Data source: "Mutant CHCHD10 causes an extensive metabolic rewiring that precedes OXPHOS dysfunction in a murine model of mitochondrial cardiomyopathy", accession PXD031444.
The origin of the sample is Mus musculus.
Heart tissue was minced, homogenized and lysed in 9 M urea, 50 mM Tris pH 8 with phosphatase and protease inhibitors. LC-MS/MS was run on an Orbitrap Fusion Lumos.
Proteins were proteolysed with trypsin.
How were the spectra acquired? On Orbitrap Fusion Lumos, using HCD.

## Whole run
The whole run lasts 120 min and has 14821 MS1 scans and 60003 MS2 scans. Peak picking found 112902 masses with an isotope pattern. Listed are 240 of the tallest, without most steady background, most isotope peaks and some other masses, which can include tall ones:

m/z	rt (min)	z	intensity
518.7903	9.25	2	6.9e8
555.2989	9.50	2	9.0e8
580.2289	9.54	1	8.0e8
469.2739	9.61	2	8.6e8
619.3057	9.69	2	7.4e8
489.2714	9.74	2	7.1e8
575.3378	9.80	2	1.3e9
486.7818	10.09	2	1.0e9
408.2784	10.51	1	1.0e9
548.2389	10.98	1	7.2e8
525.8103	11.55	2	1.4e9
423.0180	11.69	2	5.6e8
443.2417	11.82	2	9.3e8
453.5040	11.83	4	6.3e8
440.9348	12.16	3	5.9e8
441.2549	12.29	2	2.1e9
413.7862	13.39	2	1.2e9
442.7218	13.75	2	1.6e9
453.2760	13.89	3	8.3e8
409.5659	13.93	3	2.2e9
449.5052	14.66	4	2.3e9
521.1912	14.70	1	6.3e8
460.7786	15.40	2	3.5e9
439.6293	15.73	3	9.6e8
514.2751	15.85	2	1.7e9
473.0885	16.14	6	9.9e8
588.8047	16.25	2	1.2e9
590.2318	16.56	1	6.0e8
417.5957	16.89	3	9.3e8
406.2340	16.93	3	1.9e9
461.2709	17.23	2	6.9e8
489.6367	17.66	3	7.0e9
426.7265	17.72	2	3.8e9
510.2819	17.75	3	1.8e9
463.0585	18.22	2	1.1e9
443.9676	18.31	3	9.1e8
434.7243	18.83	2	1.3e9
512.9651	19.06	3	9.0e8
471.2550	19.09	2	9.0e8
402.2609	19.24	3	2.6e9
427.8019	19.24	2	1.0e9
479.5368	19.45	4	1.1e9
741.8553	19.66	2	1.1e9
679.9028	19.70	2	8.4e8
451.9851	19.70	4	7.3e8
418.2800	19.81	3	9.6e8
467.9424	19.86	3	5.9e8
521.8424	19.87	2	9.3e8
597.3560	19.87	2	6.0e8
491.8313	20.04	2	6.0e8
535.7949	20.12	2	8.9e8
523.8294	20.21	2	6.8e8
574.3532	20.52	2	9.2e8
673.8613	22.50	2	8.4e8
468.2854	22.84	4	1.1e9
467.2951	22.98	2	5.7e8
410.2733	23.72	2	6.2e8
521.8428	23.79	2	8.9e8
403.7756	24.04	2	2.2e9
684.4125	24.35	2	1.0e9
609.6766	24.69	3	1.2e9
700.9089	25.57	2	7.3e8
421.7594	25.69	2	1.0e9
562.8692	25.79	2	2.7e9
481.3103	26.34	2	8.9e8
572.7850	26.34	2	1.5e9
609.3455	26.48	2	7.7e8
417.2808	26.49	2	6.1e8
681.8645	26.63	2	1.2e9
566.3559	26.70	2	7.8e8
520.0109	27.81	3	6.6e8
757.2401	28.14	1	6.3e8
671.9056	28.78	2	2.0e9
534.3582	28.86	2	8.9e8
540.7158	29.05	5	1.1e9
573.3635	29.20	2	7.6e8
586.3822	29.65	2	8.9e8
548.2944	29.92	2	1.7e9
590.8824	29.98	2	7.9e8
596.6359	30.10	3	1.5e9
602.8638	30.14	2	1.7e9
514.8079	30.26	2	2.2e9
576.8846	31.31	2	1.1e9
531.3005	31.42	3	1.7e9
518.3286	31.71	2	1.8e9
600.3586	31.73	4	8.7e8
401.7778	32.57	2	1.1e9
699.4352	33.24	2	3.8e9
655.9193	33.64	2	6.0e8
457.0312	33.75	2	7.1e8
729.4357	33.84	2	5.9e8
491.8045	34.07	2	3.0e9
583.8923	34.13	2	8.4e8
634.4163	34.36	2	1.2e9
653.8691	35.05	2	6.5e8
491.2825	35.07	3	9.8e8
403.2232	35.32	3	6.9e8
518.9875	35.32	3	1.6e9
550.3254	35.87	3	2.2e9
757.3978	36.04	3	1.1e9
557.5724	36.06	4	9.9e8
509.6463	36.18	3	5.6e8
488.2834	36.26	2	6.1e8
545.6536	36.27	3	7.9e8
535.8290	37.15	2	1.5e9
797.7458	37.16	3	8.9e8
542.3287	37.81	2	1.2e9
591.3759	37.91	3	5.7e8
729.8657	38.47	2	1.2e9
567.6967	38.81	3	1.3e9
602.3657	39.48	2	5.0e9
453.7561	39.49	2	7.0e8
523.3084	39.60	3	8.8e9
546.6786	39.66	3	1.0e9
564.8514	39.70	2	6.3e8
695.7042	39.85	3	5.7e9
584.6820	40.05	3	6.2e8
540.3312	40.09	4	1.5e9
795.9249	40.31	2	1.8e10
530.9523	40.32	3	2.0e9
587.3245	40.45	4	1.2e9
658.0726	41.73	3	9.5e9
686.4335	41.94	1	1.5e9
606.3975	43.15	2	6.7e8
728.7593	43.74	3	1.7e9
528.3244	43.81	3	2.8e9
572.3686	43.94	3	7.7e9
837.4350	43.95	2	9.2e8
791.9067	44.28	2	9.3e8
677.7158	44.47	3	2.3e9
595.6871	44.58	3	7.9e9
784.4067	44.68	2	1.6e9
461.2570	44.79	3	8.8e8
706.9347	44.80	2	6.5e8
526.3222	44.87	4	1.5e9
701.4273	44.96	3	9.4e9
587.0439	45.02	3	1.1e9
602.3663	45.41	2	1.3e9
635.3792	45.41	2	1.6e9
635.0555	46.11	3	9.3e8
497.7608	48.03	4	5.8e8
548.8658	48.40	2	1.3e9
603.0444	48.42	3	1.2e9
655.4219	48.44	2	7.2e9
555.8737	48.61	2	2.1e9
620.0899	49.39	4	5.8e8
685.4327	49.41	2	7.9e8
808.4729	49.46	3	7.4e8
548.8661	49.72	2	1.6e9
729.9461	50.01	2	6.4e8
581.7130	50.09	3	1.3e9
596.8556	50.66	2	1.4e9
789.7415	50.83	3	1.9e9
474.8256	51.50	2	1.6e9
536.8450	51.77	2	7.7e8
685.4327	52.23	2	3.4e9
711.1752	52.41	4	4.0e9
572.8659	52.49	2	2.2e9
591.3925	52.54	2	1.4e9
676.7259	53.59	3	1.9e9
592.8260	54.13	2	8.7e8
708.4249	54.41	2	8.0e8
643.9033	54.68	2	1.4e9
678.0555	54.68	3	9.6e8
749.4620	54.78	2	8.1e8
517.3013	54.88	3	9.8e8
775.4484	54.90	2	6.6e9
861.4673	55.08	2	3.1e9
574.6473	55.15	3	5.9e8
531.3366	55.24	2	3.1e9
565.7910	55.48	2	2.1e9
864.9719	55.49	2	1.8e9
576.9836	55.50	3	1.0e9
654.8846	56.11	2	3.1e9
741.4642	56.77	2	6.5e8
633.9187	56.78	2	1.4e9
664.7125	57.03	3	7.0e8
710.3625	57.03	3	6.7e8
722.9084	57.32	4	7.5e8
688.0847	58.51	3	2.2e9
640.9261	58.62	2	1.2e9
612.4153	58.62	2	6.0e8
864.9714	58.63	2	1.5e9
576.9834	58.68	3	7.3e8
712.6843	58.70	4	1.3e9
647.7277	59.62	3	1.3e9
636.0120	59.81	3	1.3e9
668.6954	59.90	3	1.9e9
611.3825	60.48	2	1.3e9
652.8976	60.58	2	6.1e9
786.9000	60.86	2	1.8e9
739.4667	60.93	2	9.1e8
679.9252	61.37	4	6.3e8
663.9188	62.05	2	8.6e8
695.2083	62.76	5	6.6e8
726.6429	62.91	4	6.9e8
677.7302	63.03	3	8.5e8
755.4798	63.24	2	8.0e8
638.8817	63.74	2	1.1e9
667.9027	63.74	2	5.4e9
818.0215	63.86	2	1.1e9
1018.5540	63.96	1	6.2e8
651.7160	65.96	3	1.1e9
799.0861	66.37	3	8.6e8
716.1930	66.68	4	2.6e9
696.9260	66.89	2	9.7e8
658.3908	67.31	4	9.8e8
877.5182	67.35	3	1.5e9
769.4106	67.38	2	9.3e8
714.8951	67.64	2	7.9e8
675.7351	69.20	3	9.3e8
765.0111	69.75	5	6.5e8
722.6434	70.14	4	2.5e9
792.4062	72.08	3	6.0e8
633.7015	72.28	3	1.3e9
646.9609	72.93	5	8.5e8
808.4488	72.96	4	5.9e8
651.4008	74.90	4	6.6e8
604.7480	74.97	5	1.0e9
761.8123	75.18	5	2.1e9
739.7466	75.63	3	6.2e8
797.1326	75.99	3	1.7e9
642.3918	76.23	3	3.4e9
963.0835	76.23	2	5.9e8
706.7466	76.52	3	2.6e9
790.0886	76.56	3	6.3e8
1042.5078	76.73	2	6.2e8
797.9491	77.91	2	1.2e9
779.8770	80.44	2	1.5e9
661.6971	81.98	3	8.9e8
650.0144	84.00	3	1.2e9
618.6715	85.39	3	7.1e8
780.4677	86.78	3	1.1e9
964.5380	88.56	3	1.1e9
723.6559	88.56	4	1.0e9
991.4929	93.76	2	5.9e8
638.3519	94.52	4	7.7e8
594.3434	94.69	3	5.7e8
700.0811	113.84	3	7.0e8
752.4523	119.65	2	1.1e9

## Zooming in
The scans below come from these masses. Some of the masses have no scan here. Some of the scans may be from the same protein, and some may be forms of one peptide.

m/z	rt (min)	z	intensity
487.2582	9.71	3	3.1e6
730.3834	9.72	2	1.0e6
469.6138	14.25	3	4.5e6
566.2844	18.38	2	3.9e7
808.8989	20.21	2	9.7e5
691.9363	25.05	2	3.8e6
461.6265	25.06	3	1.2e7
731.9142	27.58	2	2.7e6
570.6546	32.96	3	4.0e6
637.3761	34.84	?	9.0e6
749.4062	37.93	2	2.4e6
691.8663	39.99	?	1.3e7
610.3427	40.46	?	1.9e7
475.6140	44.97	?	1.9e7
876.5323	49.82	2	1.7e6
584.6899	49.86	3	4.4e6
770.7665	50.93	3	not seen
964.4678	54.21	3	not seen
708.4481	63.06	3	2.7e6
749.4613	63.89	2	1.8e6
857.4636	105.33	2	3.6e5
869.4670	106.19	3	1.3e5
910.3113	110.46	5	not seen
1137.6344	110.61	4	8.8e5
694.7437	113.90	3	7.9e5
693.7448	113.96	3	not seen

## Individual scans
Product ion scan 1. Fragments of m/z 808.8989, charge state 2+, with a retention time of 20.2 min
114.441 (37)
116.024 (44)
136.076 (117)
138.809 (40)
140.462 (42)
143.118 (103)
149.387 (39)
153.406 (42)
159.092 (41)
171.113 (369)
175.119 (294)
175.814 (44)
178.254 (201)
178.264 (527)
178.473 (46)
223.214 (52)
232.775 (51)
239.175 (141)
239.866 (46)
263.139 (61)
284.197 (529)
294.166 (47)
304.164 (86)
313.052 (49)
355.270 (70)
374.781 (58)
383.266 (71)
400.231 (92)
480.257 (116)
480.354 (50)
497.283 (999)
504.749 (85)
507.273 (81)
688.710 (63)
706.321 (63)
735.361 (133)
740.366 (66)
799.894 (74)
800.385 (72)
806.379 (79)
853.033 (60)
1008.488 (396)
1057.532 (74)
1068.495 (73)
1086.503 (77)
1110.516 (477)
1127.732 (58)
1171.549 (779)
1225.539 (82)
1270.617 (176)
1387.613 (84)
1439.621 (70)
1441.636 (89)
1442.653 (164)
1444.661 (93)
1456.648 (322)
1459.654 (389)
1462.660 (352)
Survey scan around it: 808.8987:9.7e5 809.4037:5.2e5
Call: [TMTpro]-SDNNYSTLNER (99%)
Protein: Isoform 2 of Catenin delta-1 (Ctnnd1, P30999-2)
Matched peaks: 1110.516 (y9) | 175.119 (y1) | 735.361 (b4) | 136.076 (imm Y) | 304.164 (y2) | 1225.539 (y10) | 507.273 (b2) | 1086.503 (b7) | 799.894 (p-18^2) | 1068.495 (b7-18) | 800.385 (p-17^2)

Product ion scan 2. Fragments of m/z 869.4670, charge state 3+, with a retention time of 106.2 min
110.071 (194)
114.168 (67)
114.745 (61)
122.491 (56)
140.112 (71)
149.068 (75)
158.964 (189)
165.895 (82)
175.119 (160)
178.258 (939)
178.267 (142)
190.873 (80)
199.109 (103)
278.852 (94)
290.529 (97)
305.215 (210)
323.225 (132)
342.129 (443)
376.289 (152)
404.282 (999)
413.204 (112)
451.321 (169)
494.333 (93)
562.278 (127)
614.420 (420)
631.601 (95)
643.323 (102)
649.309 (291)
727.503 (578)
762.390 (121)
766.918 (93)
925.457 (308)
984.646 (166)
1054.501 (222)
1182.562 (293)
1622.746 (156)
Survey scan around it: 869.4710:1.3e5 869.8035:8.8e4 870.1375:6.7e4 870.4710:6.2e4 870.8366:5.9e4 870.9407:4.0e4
Call: [TMTpro]-VPLILGSPEDVQEYLSC[Carbamidomethyl]VQR (99%)
Protein: Fructose-1,6-bisphosphatase isozyme 2 (Fbp2, P70695)
Matched peaks: 404.282 (b1) | 727.503 (b4) | 342.129 (int. PED) | 614.420 (b3) | 925.457 (y7) | 1182.562 (y9) | 649.309 (y5) | 1054.501 (y8) | 305.215 (cleaved tag) | 984.646 (b7) | 175.119 (y1) | 1622.746 (y13) | 376.289 (a1) | 562.278 (y4) | 762.390 (y6) | 494.333 (int. PLILG)

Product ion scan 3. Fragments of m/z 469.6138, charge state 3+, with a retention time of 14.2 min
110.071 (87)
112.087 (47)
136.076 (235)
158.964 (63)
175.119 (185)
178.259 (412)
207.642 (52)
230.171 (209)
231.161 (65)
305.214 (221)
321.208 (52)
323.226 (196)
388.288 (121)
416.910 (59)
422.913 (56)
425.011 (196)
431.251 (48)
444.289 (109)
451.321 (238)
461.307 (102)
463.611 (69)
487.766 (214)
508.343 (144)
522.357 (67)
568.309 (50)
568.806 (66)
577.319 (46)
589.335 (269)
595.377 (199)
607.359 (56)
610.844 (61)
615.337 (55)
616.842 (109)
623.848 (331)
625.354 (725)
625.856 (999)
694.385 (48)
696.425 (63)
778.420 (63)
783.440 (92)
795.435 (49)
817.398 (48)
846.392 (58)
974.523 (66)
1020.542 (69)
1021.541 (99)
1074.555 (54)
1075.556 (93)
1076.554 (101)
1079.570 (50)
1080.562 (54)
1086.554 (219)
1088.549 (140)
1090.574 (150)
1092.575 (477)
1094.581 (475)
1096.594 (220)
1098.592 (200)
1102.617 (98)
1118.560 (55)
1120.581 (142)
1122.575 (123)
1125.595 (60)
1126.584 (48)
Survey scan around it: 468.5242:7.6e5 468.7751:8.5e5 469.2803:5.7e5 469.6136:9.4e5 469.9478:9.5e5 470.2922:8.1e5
Call: [TMTpro]-RYSTSGK[TMTpro] (90%)
Protein: Sorcin (Sri, Q6P069)
Matched peaks: 451.321 (y1) | 136.076 (imm Y) | 305.214 (cleaved tag) | 595.377 (y3) | 508.343 (y2) | 461.307 (b1) | 783.440 (y5) | 463.611 (p-18^3) | 231.161 (b1^2) | 696.425 (y4) | 607.359 (b2-17) | 795.435 (b4-17) | 694.385 (b3-17) | 112.087 (imm R-17)

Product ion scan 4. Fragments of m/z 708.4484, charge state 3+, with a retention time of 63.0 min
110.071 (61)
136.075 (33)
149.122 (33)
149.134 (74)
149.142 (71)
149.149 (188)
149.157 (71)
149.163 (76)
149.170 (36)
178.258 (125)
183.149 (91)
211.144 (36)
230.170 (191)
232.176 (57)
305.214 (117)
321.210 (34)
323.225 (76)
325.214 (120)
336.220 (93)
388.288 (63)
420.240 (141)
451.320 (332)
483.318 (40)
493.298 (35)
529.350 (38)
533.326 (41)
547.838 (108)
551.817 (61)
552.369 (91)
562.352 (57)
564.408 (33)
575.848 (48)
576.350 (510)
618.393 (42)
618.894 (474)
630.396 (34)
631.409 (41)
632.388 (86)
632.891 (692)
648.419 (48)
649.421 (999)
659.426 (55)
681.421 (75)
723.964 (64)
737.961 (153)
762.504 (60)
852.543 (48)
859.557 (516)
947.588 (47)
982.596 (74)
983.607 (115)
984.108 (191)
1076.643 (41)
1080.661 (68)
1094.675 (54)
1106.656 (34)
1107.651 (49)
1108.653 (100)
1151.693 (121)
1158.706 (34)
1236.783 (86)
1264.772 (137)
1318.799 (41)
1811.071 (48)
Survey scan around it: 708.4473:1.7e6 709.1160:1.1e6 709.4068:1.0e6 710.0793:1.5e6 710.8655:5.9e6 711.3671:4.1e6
Call: [TMTpro]-DIK[TMTpro]EGIPLPTK[TMTpro] (99%)
Protein: Large ribosomal subunit protein uL11m (Mrpl11, Q9CQF0)
Matched peaks: 649.421 (y3) | 632.891 (b6^2) | 859.557 (y5) | 576.350 (b5^2) | 451.320 (y1) | 737.961 (b8^2) | 420.240 (b1) | 1264.772 (b6) | 1151.693 (b5) | 325.214 (y3^2) | 305.214 (cleaved tag) | 547.838 (b4^2) | 552.369 (y2) | 183.149 (int. IP-28) | 1236.783 (a6) | 632.388 (y3-17) | 681.421 (b7^2) | 762.504 (y4) | 562.352 (int. K[TMTpro]E) | 1094.675 (b4) | 852.543 (y10^2) | 533.326 (b2) | 631.409 (y3-18) | 483.318 (b3^2) | 211.144 (int. IP) | 1158.706 (y8)

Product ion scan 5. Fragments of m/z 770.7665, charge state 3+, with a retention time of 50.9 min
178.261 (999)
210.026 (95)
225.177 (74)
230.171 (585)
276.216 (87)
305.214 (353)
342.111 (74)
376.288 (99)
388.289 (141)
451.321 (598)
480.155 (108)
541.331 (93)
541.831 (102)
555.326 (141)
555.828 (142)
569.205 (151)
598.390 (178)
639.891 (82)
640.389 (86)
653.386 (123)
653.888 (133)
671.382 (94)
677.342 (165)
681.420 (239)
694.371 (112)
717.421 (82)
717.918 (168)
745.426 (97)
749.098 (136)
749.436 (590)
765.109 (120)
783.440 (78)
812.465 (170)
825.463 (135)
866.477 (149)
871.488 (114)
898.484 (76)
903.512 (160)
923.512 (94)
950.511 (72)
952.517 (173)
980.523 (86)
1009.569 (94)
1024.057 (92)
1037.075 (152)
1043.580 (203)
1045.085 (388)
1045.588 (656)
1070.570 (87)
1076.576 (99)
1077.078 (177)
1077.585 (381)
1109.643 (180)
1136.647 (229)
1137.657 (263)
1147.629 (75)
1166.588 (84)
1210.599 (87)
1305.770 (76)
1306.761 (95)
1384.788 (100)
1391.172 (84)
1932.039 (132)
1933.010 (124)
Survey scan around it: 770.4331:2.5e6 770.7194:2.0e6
Call: no reliable match

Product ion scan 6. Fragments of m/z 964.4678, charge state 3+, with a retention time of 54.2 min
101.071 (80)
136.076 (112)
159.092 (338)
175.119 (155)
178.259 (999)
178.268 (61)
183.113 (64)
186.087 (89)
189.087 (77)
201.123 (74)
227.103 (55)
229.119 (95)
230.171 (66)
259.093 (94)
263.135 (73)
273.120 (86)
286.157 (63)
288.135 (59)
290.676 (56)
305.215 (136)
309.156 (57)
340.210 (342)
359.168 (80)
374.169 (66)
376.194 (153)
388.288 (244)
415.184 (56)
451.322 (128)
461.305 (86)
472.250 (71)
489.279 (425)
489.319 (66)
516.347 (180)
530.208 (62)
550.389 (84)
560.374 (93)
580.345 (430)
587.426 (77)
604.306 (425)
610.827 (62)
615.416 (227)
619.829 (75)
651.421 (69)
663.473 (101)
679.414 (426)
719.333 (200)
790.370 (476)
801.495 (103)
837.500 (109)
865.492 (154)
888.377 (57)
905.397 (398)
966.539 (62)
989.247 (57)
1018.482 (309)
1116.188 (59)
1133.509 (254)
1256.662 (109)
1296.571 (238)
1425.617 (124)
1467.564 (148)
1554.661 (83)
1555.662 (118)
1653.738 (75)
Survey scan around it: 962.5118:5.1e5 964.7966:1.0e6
Call: M[Oxidation]K[TMTpro]VWTSGQVEEYDLDADDINSR (99%)
Protein: Aquaporin-1 (Aqp1, Q02013)
Matched peaks: 790.370 (y7) | 580.345 (b2) | 679.414 (b3) | 489.279 (y4) | 604.306 (y5) | 905.397 (y8) | 340.210 (b3^2) | 159.092 (imm W) | 1018.482 (y9) | 1133.509 (y10) | 1296.571 (y11) | 615.416 (b3-64) | 719.333 (y6) | 516.347 (b2-64) | 175.119 (y1) | 865.492 (b4) | 376.194 (y3) | 305.215 (cleaved tag) | 1425.617 (y12) | 1555.662 (y13+i) | 136.076 (imm Y) | 837.500 (a4) | 801.495 (b4-64) | 229.119 (int. VE) | 259.093 (int. EE) | 186.087 (int. GQ) | 273.120 (int. SGQ) | 1554.661 (y13) | 101.071 (imm Q) | 359.168 (y3-17) | 189.087 (int. TS) | 619.829 (b8^2) | 1653.738 (y14) | 201.123 (int. VE-28) | 472.250 (y4-17) | 651.421 (a3) | 374.169 (int. TSGQ) | 286.157 (int. VW) | 966.539 (b5) | 610.827 (b8-18^2) | 288.135 (int. WT) | 888.377 (y8-17) | 415.184 (int. DLDA) | 290.676 (b2^2)

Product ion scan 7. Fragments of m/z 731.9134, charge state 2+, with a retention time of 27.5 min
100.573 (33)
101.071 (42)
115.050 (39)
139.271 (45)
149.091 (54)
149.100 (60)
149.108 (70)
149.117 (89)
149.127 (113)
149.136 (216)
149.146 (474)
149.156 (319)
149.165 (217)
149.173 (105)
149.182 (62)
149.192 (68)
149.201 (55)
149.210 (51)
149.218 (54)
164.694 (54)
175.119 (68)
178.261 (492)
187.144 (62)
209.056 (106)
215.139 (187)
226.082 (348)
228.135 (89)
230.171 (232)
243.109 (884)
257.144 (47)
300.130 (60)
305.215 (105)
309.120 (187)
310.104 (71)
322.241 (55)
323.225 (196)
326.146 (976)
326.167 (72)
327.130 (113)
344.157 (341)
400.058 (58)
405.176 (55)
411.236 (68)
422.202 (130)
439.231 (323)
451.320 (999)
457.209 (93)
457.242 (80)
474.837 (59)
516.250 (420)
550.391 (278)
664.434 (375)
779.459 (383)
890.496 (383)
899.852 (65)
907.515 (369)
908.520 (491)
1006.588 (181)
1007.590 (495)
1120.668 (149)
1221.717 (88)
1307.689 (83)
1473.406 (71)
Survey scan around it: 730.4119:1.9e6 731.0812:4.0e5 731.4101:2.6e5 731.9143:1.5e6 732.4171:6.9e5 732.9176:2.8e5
Call: NQTLVQDNVK[TMTpro] (99%)
Protein: Aquaporin-1 (Aqp1, Q02013)
Matched peaks: 451.320 (y1) | 326.146 (b3-18) | 243.109 (b2) | 890.496 (y5-17) | 779.459 (y4) | 664.434 (y3) | 907.515 (y5) | 226.082 (b2-17) | 344.157 (b3) | 439.231 (b4-18) | 550.391 (y2) | 215.139 (int. TL) | 1006.588 (y6) | 327.130 (b3-17) | 305.215 (cleaved tag) | 228.135 (int. VQ) | 457.242 (b4) | 187.144 (int. TL-28) | 101.071 (imm Q)

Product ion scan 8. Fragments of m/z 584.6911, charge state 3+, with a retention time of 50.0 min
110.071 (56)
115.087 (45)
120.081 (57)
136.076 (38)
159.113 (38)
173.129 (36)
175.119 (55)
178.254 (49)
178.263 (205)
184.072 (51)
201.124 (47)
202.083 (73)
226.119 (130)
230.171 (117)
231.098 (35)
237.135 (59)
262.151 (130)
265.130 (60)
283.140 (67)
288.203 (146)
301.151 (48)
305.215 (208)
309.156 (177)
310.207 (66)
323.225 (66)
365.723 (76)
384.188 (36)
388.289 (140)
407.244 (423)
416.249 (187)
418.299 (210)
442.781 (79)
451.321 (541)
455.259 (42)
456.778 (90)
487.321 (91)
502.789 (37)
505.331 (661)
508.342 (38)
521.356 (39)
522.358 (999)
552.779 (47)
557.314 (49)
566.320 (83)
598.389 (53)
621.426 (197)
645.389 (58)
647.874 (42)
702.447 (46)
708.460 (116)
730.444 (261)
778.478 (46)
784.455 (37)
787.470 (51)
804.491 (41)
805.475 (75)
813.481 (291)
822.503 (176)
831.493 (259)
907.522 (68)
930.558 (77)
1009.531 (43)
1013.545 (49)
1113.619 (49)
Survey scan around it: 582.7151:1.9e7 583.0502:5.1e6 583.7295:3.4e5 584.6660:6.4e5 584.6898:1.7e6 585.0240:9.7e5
Call: [TMTpro]-LSPQTVNSVAK[TMTpro] (99%)
Protein: Sorcin (Sri, Q6P069)
Matched peaks: 522.358 (y2) | 505.331 (b2) | 451.321 (y1) | 813.481 (b5-18) | 730.444 (b4) | 831.493 (b5) | 418.299 (b1) | 305.215 (cleaved tag) | 621.426 (y3) | 822.503 (y5) | 226.119 (int. PQ) | 708.460 (y4) | 487.321 (b2-18) | 930.558 (b6) | 805.475 (y5-17) | 202.083 (int. NS) | 283.140 (int. VNS-18) | 184.072 (int. NS-18) | 1113.619 (b8-18) | 301.151 (int. VNS) | 201.124 (int. TV) | 702.447 (a4) | 804.491 (y5-18) | 173.129 (int. TV-28)

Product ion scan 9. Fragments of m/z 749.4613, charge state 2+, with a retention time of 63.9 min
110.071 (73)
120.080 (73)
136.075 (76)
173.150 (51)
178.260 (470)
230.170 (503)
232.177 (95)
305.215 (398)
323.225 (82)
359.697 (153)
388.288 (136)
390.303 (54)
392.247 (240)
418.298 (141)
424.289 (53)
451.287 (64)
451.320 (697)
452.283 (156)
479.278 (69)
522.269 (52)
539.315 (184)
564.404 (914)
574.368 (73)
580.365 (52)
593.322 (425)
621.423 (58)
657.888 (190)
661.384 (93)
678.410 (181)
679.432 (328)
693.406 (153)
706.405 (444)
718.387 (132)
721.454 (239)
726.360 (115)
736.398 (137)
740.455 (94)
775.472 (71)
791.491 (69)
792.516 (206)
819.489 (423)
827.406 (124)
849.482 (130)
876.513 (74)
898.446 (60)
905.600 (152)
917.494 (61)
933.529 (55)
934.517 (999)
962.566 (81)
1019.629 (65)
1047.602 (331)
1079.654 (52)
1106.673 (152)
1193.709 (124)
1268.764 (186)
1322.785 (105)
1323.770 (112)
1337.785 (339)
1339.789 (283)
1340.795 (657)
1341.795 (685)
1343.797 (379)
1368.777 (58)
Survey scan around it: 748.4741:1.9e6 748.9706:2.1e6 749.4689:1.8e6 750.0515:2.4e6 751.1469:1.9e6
Call: [TMTpro]-SSNLLDLK[TMTpro] (99%)
Protein: Histone-arginine methyltransferase CARM1 (Carm1, Q9WVG6)
Matched peaks: 934.517 (b6) | 564.404 (y2) | 451.320 (y1) | 706.405 (b4) | 593.322 (b3) | 819.489 (b5) | 305.215 (cleaved tag) | 1047.602 (b7) | 679.432 (y3) | 392.247 (b1) | 792.516 (y4) | 678.410 (a4) | 1106.673 (y7) | 905.600 (y5) | 740.455 (p-18^2) | 479.278 (b2) | 791.491 (a5) | 451.287 (a2) | 917.494 (b6-17)

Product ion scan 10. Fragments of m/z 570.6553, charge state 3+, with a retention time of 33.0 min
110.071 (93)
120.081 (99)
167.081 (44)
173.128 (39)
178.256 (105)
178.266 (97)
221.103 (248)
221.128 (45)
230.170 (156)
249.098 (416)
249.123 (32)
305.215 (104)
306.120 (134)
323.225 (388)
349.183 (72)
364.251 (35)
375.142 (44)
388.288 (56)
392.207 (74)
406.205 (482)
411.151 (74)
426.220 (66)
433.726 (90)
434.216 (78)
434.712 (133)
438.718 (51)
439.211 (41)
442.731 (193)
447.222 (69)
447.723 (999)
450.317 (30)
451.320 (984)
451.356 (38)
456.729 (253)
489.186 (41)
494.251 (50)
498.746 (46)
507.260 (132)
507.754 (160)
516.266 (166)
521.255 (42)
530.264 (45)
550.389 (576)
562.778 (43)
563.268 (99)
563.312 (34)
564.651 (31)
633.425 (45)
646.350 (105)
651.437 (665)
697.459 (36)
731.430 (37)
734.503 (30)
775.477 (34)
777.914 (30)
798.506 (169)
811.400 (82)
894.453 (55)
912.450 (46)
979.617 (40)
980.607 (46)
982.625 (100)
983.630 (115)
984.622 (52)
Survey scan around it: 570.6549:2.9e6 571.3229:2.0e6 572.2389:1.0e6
Call: [TMTpro]-Q[Ammonia-loss]HGSNTFTVK[TMTpro] (55%); else [TMTpro]-QHGSN[Ammonia-loss]TFTVK[TMTpro] (15%)
These differ only in where the modification sits.
Protein: Myc box-dependent-interacting protein 1 (Bin1, O08539), if the peptide is right
Matched peaks, taking the likeliest candidate: 447.723 (b6-18^2) | 451.320 (y1) | 651.437 (y3) | 550.389 (y2) | 406.205 (b5^2) | 456.729 (b6^2) | 798.506 (y4) | 305.215 (cleaved tag) | 120.081 (imm F) | 110.071 (imm H) | 811.400 (b5) | 349.183 (b4^2) | 912.450 (b6) | 221.128 (int. TF-28) | 633.425 (y3-18) | 530.264 (b7^2) | 521.255 (b7-18^2) | 249.123 (int. TF) | 564.651 (p-18^3)

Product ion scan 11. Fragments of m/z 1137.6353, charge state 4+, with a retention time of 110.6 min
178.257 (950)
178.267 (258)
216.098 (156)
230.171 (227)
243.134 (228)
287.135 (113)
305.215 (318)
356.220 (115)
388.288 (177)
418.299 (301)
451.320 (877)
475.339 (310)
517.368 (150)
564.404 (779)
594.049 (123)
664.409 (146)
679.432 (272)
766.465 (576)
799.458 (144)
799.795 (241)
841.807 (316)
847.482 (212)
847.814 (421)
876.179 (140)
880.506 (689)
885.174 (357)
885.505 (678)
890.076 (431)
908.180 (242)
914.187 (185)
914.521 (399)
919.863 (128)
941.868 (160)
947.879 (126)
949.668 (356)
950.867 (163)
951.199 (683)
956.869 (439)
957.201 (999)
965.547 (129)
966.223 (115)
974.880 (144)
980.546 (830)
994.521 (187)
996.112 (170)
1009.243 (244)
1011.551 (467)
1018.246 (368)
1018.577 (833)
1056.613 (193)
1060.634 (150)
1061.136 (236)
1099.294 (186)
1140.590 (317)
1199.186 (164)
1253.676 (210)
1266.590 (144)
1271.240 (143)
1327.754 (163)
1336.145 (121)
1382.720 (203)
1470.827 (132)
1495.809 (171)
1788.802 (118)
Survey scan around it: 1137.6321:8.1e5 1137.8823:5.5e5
Call: [TMTpro]-IVK[TMTpro]PNGEK[TMTpro]PDEFESGISQALLELEMNSDLK[TMTpro] (99%)
Protein: Small ribosomal subunit protein eS7 (Rps7, P62082)
Matched peaks: 957.201 (b18^3+i) | 451.320 (y1) | 1018.577 (b20^3+i) | 980.546 (b19^3) | 564.404 (y2) | 880.506 (y5) | 885.505 (b16^3+i) | 766.465 (y4) | 1011.551 (y6) | 956.869 (b18^3) | 890.076 (b8^2) | 847.814 (b15^3+i) | 914.521 (b17^3+i) | 1018.246 (b20^3) | 885.174 (b16^3) | 949.668 (b3) | 305.215 (cleaved tag) | 1140.590 (y7) | 475.339 (b3^2) | 418.299 (b1) | 679.432 (y3) | 799.795 (b13^3+i) | 1061.136 (b11^2+i) | 243.134 (int. LE) | 847.482 (b15^3) | 1253.676 (y8) | 1382.720 (y9) | 994.521 (y6-17) | 914.187 (b17^3) | 1495.809 (y10) | 996.112 (b10^2) | 216.098 (int. SQ) | 1060.634 (b11^2) | 517.368 (b2) | 664.409 (b10^3) | 799.458 (b13^3) | 356.220 (int. LLE) | 287.135 (int. SQA)

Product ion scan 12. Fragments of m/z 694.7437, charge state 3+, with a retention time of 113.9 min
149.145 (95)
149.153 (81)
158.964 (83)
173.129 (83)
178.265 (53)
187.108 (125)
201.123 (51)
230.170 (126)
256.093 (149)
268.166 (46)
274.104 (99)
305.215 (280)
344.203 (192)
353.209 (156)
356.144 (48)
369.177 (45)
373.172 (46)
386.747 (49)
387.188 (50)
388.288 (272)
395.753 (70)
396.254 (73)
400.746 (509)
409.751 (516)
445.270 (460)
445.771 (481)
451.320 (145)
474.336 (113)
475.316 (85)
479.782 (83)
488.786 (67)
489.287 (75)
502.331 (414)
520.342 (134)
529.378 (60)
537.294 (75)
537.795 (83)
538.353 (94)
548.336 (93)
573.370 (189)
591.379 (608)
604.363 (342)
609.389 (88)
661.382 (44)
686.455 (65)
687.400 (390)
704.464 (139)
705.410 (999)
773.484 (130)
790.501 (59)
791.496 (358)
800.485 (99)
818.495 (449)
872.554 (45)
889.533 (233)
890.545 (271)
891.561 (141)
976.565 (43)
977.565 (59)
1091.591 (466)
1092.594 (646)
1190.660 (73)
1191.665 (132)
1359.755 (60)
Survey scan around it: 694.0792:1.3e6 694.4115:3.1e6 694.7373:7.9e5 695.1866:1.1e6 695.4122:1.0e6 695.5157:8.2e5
Call: [TMTpro]-LTADISWAVN[Deamidated]GVPK[TMTpro] picked at isotope +2 (60%)
Protein: DNA-directed RNA polymerase I subunit RPA2 (Polr1b, P70700), if the peptide is right
Matched peaks: 705.410 (b4) | 818.495 (b5) | 687.400 (b4-18) | 305.215 (cleaved tag) | 451.320 (y1) | 704.464 (y4) | 800.485 (b5-18) | 686.455 (y4-18) | 790.501 (a5) | 387.188 (int. ADIS) | 369.177 (int. N[Deamidated]GVP)

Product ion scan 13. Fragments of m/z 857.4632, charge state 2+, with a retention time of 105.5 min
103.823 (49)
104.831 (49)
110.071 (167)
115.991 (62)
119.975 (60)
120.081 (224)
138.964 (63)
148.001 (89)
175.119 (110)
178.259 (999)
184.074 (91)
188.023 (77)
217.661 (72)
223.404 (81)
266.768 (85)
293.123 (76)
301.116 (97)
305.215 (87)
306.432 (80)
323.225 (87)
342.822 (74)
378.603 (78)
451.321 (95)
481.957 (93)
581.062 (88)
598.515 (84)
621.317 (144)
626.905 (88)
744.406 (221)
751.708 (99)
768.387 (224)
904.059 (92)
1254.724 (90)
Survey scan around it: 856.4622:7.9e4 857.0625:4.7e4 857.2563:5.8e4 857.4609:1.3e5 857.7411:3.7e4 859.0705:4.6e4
Call: unassigned

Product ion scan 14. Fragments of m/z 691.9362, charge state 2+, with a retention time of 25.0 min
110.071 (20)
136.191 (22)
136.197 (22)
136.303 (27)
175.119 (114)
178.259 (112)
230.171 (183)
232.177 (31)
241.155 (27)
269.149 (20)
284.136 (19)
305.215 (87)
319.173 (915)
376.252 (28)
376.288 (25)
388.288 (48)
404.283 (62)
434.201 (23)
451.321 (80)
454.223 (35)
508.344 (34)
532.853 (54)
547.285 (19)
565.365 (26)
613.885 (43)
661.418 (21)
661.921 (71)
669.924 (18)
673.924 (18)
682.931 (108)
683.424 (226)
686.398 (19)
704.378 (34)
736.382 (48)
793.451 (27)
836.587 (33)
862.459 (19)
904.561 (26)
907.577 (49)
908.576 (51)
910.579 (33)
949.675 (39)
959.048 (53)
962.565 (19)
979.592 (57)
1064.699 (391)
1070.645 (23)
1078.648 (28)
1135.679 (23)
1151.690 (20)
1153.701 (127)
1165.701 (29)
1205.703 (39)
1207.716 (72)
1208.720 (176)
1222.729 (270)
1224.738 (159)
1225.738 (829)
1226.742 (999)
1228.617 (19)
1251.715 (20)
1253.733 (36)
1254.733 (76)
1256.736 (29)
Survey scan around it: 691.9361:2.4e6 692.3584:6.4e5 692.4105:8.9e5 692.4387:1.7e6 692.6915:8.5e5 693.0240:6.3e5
Call: [TMTpro]-VK[TMTpro]LDGSR (99%)
Protein: Small ribosomal subunit protein eS7 (Rps7, P62082)
Matched peaks: 319.173 (y3) | 1064.699 (b4) | 683.424 (p-17^2) | 175.119 (y1) | 682.931 (p-18^2) | 305.215 (cleaved tag) | 404.283 (b1) | 979.592 (y6) | 532.853 (b4^2) | 949.675 (b3) | 836.587 (b2) | 376.288 (a1) | 434.201 (y4) | 661.418 (int. K[TMTpro]LD) | 547.285 (y5) | 962.565 (y6-17)

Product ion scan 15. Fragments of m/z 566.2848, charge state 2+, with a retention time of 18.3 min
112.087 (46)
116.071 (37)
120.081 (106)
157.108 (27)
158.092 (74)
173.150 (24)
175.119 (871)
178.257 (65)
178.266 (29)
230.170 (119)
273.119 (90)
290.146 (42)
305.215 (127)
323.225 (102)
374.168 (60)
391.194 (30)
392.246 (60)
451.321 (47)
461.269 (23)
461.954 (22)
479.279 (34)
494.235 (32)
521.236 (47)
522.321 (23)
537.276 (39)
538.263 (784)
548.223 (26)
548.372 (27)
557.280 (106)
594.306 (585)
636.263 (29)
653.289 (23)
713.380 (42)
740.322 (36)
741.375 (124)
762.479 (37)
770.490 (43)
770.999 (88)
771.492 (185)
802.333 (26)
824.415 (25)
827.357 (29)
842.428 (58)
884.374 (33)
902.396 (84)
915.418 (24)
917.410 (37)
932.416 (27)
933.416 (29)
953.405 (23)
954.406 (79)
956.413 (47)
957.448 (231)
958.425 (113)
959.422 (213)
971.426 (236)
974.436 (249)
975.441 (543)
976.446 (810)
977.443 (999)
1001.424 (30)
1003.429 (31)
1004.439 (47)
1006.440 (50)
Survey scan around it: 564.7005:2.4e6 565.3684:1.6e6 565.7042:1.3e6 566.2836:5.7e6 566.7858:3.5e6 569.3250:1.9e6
Call: [TMTpro]-SSDFTDR (99%)
Protein: Aquaporin-1 (Aqp1, Q02013)
Matched peaks: 175.119 (y1) | 538.263 (y4) | 594.306 (b3) | 957.448 (b6) | 305.215 (cleaved tag) | 741.375 (b4) | 120.081 (imm F) | 557.280 (p-18^2) | 273.119 (y2-17) | 158.092 (y1-17) | 392.246 (b1) | 374.168 (y3-17) | 842.428 (b5) | 521.236 (y4-17) | 112.087 (imm R-17) | 290.146 (y2) | 713.380 (a4) | 740.322 (y6) | 479.279 (b2) | 391.194 (y3) | 636.263 (y5-17) | 157.108 (y1-18) | 824.415 (b5-18) | 461.269 (b2-18) | 653.289 (y5)

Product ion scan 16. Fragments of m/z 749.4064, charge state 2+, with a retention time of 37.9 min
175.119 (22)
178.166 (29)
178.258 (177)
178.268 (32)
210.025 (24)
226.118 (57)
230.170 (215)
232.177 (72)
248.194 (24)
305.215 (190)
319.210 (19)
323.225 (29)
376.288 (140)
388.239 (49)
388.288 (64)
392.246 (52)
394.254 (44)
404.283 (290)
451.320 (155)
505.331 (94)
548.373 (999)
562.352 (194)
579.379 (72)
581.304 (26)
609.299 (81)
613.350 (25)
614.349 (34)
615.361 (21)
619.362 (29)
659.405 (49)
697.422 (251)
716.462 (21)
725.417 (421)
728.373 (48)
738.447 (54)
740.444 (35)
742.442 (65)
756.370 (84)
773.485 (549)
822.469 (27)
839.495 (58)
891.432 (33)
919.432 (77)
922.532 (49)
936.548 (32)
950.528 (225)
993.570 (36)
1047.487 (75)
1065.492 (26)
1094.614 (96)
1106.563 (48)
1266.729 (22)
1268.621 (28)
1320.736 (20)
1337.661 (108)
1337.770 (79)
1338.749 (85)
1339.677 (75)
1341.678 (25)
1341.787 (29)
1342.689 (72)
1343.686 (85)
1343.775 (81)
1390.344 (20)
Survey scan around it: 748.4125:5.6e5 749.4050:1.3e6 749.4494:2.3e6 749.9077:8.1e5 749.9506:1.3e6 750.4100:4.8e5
Call: [TMTpro]-SGC[Carbamidomethyl]FYQK[TMTpro] (99%)
Protein: Myelin-associated oligodendrocyte basic protein (Mobp, Q9D2P8)
Matched peaks: 725.417 (y3-17) | 562.352 (y2-17) | 305.215 (cleaved tag) | 451.320 (y1) | 756.370 (b4) | 609.299 (b3) | 919.432 (b5) | 1047.487 (b6) | 579.379 (y2) | 742.442 (y3) | 392.246 (b1) | 728.373 (a4) | 1106.563 (y6) | 891.432 (a5) | 581.304 (a3)

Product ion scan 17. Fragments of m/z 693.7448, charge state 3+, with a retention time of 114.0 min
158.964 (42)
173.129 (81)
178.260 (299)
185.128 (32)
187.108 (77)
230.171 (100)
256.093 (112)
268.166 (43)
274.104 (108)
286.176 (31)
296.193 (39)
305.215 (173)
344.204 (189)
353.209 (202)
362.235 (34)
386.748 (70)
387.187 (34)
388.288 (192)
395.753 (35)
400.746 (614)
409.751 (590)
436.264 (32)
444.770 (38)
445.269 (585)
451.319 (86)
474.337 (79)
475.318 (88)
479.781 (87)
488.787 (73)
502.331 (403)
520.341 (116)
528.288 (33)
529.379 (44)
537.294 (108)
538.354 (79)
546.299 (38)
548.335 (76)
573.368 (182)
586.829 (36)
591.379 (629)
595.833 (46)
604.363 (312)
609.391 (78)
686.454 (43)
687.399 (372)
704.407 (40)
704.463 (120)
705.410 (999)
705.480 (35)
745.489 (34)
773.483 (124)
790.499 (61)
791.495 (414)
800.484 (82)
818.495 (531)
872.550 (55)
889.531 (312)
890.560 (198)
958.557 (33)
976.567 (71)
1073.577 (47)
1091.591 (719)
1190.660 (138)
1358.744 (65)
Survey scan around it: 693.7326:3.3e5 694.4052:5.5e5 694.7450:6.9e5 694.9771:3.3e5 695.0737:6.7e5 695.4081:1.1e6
Call: [TMTpro]-LTADISWAVNGVPK[TMTpro] (80%); else [TMTpro]-LTADISWVANGVPK[TMTpro] (10%)
The peaks leave doubt about the order of one residue pair.
Protein: DNA-directed RNA polymerase I subunit RPA2 (Polr1b, P70700), if the peptide is right
Matched peaks, taking the likeliest candidate: 705.410 (b4) | 818.495 (b5) | 687.399 (b4-18) | 305.215 (cleaved tag) | 704.463 (y4) | 451.319 (y1) | 800.484 (b5-18) | 790.499 (a5) | 686.454 (y4-18) | 387.187 (int. ADIS)

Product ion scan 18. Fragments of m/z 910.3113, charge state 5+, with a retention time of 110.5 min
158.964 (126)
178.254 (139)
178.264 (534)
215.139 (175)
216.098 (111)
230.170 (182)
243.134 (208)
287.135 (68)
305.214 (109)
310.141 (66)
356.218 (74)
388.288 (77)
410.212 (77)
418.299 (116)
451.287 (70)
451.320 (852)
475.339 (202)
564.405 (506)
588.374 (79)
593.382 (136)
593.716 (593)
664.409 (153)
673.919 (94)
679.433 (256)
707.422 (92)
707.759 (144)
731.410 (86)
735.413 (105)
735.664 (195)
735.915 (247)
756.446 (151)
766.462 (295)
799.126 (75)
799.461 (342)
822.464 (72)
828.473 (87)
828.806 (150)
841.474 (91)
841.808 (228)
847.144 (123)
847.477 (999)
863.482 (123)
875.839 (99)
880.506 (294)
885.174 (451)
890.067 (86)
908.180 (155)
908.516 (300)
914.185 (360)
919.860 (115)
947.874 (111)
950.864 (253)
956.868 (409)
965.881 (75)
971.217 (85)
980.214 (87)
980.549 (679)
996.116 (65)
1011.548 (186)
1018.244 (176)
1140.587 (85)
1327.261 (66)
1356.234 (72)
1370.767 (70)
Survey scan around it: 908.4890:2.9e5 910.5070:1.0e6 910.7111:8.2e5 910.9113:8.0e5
The same neutral mass as scan 11, in a different charge state and at about the same time. Recurring here: that scan's b20^3, y1, y2, y3, y4, y5, y6 and y7.
Call: [TMTpro]-IVK[TMTpro]PNGEK[TMTpro]PDEFESGISQALLELEMNSDLK[TMTpro] (99%)
Protein: Small ribosomal subunit protein eS7 (Rps7, P62082)
Matched peaks: 847.477 (b15^3) | 451.320 (y1) | 980.549 (b19^3) | 593.716 (b8^3) | 564.405 (y2) | 885.174 (b16^3) | 956.868 (b18^3) | 914.185 (b17^3) | 799.461 (b13^3) | 766.462 (y4) | 880.506 (y5) | 679.433 (y3) | 243.134 (int. LE) | 475.339 (b3^2) | 1011.548 (y6) | 1018.244 (b20^3) | 215.139 (int. LE-28) | 664.409 (b10^3) | 756.446 (b12^3) | 828.806 (b14^3+i) | 707.759 (b11^3+i) | 863.482 (y5-17) | 418.299 (b1) | 216.098 (int. SQ) | 305.214 (cleaved tag) | 673.919 (b7^2) | 707.422 (b11^3) | 828.473 (b14^3) | 890.067 (b8^2) | 1140.587 (y7) | 356.218 (int. LLE) | 1370.767 (b17^2) | 287.135 (int. SQA) | 1327.261 (b16^2) | 996.116 (b10^2)

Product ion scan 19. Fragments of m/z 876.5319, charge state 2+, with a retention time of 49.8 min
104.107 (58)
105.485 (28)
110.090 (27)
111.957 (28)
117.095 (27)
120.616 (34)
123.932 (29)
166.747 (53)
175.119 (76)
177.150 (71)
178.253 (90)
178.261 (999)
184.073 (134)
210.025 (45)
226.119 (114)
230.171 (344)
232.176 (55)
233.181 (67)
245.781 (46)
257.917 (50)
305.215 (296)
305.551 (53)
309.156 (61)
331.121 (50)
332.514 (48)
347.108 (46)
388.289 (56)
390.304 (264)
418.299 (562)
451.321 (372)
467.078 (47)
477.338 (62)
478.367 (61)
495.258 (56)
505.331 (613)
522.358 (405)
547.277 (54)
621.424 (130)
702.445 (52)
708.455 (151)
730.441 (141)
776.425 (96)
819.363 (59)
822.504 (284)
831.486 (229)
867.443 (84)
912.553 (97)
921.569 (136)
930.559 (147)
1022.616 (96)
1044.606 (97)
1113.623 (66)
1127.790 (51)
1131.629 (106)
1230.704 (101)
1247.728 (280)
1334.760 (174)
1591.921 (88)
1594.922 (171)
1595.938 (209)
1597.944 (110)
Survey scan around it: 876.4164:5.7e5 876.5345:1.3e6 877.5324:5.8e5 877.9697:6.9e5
The same neutral mass as scan 8, at another charge and at about the same time. Shared peaks include that scan's b4, b5, b6, y1, y2, y3, y4 and y5.
Call: [TMTpro]-LSPQTVNSVAK[TMTpro] (99%)
Protein: Sorcin (Sri, Q6P069)
Matched peaks: 505.331 (b2) | 418.299 (b1) | 522.358 (y2) | 451.321 (y1) | 305.215 (cleaved tag) | 822.504 (y5) | 1247.728 (y9) | 390.304 (a1) | 831.486 (b5) | 1334.760 (y10) | 708.455 (y4) | 930.559 (b6) | 730.441 (b4) | 921.569 (y6) | 621.424 (y3) | 226.119 (int. PQ) | 1131.629 (b8) | 1230.704 (b9) | 1044.606 (b7) | 912.553 (b6-18) | 1022.616 (y7) | 1113.623 (b8-18) | 477.338 (a2) | 702.445 (a4)

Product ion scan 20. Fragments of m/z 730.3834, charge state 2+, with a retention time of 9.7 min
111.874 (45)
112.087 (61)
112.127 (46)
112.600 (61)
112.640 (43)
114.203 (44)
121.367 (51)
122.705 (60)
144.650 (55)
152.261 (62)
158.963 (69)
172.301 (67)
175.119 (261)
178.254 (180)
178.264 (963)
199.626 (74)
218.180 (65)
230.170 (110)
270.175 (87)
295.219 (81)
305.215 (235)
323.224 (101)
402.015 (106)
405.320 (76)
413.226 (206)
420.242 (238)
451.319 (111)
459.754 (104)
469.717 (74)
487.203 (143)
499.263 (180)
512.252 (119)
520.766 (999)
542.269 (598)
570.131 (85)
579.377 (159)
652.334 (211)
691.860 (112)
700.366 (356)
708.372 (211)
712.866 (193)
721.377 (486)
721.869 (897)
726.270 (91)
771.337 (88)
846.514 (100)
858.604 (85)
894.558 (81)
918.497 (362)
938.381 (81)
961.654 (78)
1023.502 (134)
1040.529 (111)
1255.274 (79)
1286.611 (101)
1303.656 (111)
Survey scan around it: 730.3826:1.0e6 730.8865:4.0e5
Call: [TMTpro]-DLRNDEHTR (95%)
Protein: Transforming protein RhoA (Rhoa, Q9QUI0)
Matched peaks: 520.766 (y8^2) | 721.869 (p-17^2) | 542.269 (y4) | 721.377 (p-18^2) | 918.497 (b5) | 175.119 (y1) | 420.242 (b1) | 305.215 (cleaved tag) | 413.226 (y3) | 499.263 (int. LRND) | 1023.502 (y8-17) | 512.252 (y8-17^2) | 1040.529 (y8) | 459.754 (b5^2) | 771.337 (y6) | 112.087 (imm R-17)

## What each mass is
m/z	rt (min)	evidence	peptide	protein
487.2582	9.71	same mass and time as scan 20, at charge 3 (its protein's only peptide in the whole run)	[TMTpro]-DLRNDEHTR	Rhoa (rests on one peptide)
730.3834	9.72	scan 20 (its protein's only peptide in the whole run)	[TMTpro]-DLRNDEHTR	Rhoa (rests on one peptide)
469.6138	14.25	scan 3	[TMTpro]-RYSTSGK[TMTpro]	Sri
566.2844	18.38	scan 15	[TMTpro]-SSDFTDR	Aqp1
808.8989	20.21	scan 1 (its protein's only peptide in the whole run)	[TMTpro]-SDNNYSTLNER	Ctnnd1 (rests on one peptide)
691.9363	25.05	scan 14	[TMTpro]-VK[TMTpro]LDGSR	Rps7
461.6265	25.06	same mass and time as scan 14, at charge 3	[TMTpro]-VK[TMTpro]LDGSR	Rps7
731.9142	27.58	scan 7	NQTLVQDNVK[TMTpro]	Aqp1
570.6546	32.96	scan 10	[TMTpro]-Q[Ammonia-loss]HGSNTFTVK[TMTpro] (uncertain)	Bin1, if the peptide is right
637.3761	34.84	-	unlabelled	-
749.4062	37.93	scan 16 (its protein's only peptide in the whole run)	[TMTpro]-SGC[Carbamidomethyl]FYQK[TMTpro]	Mobp (rests on one peptide)
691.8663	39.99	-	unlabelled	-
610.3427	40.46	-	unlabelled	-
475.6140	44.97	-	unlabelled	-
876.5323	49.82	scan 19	[TMTpro]-LSPQTVNSVAK[TMTpro]	Sri
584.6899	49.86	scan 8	[TMTpro]-LSPQTVNSVAK[TMTpro]	Sri
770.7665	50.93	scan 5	unlabelled	-
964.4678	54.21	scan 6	M[Oxidation]K[TMTpro]VWTSGQVEEYDLDADDINSR	Aqp1
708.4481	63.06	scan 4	[TMTpro]-DIK[TMTpro]EGIPLPTK[TMTpro]	Mrpl11
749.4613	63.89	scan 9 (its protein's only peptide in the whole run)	[TMTpro]-SSNLLDLK[TMTpro]	Carm1 (rests on one peptide)
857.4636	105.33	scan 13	unlabelled	-
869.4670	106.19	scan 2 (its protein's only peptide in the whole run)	[TMTpro]-VPLILGSPEDVQEYLSC[Carbamidomethyl]VQR	Fbp2 (rests on one peptide)
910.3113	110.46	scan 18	[TMTpro]-IVK[TMTpro]PNGEK[TMTpro]PDEFESGISQALLELEMNSDLK[TMTpro]	Rps7
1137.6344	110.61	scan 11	[TMTpro]-IVK[TMTpro]PNGEK[TMTpro]PDEFESGISQALLELEMNSDLK[TMTpro]	Rps7
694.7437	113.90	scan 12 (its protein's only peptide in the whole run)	[TMTpro]-LTADISWAVN[Deamidated]GVPK[TMTpro] picked at isotope +2 (uncertain)	Polr1b, if the peptide is right (rests on one peptide)
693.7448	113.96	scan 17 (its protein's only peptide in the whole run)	[TMTpro]-LTADISWAVNGVPK[TMTpro] (uncertain)	Polr1b, if the peptide is right (rests on one peptide)

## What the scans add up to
- Scans 3, 8 and 19: 2 peptides of Sorcin (Sri, Q6P069). These scans cover residues 136-153 of its 198 residues.
- Scans 6, 7 and 15: 3 peptides of Aquaporin-1 (Aqp1, Q02013). These scans cover residues 42-51 and 235-263 of its 269 residues.
- Scans 11, 14 and 18: 2 peptides of Small ribosomal subunit protein eS7 (Rps7, P62082). These scans cover residues 8-37 and 146-152 of its 194 residues.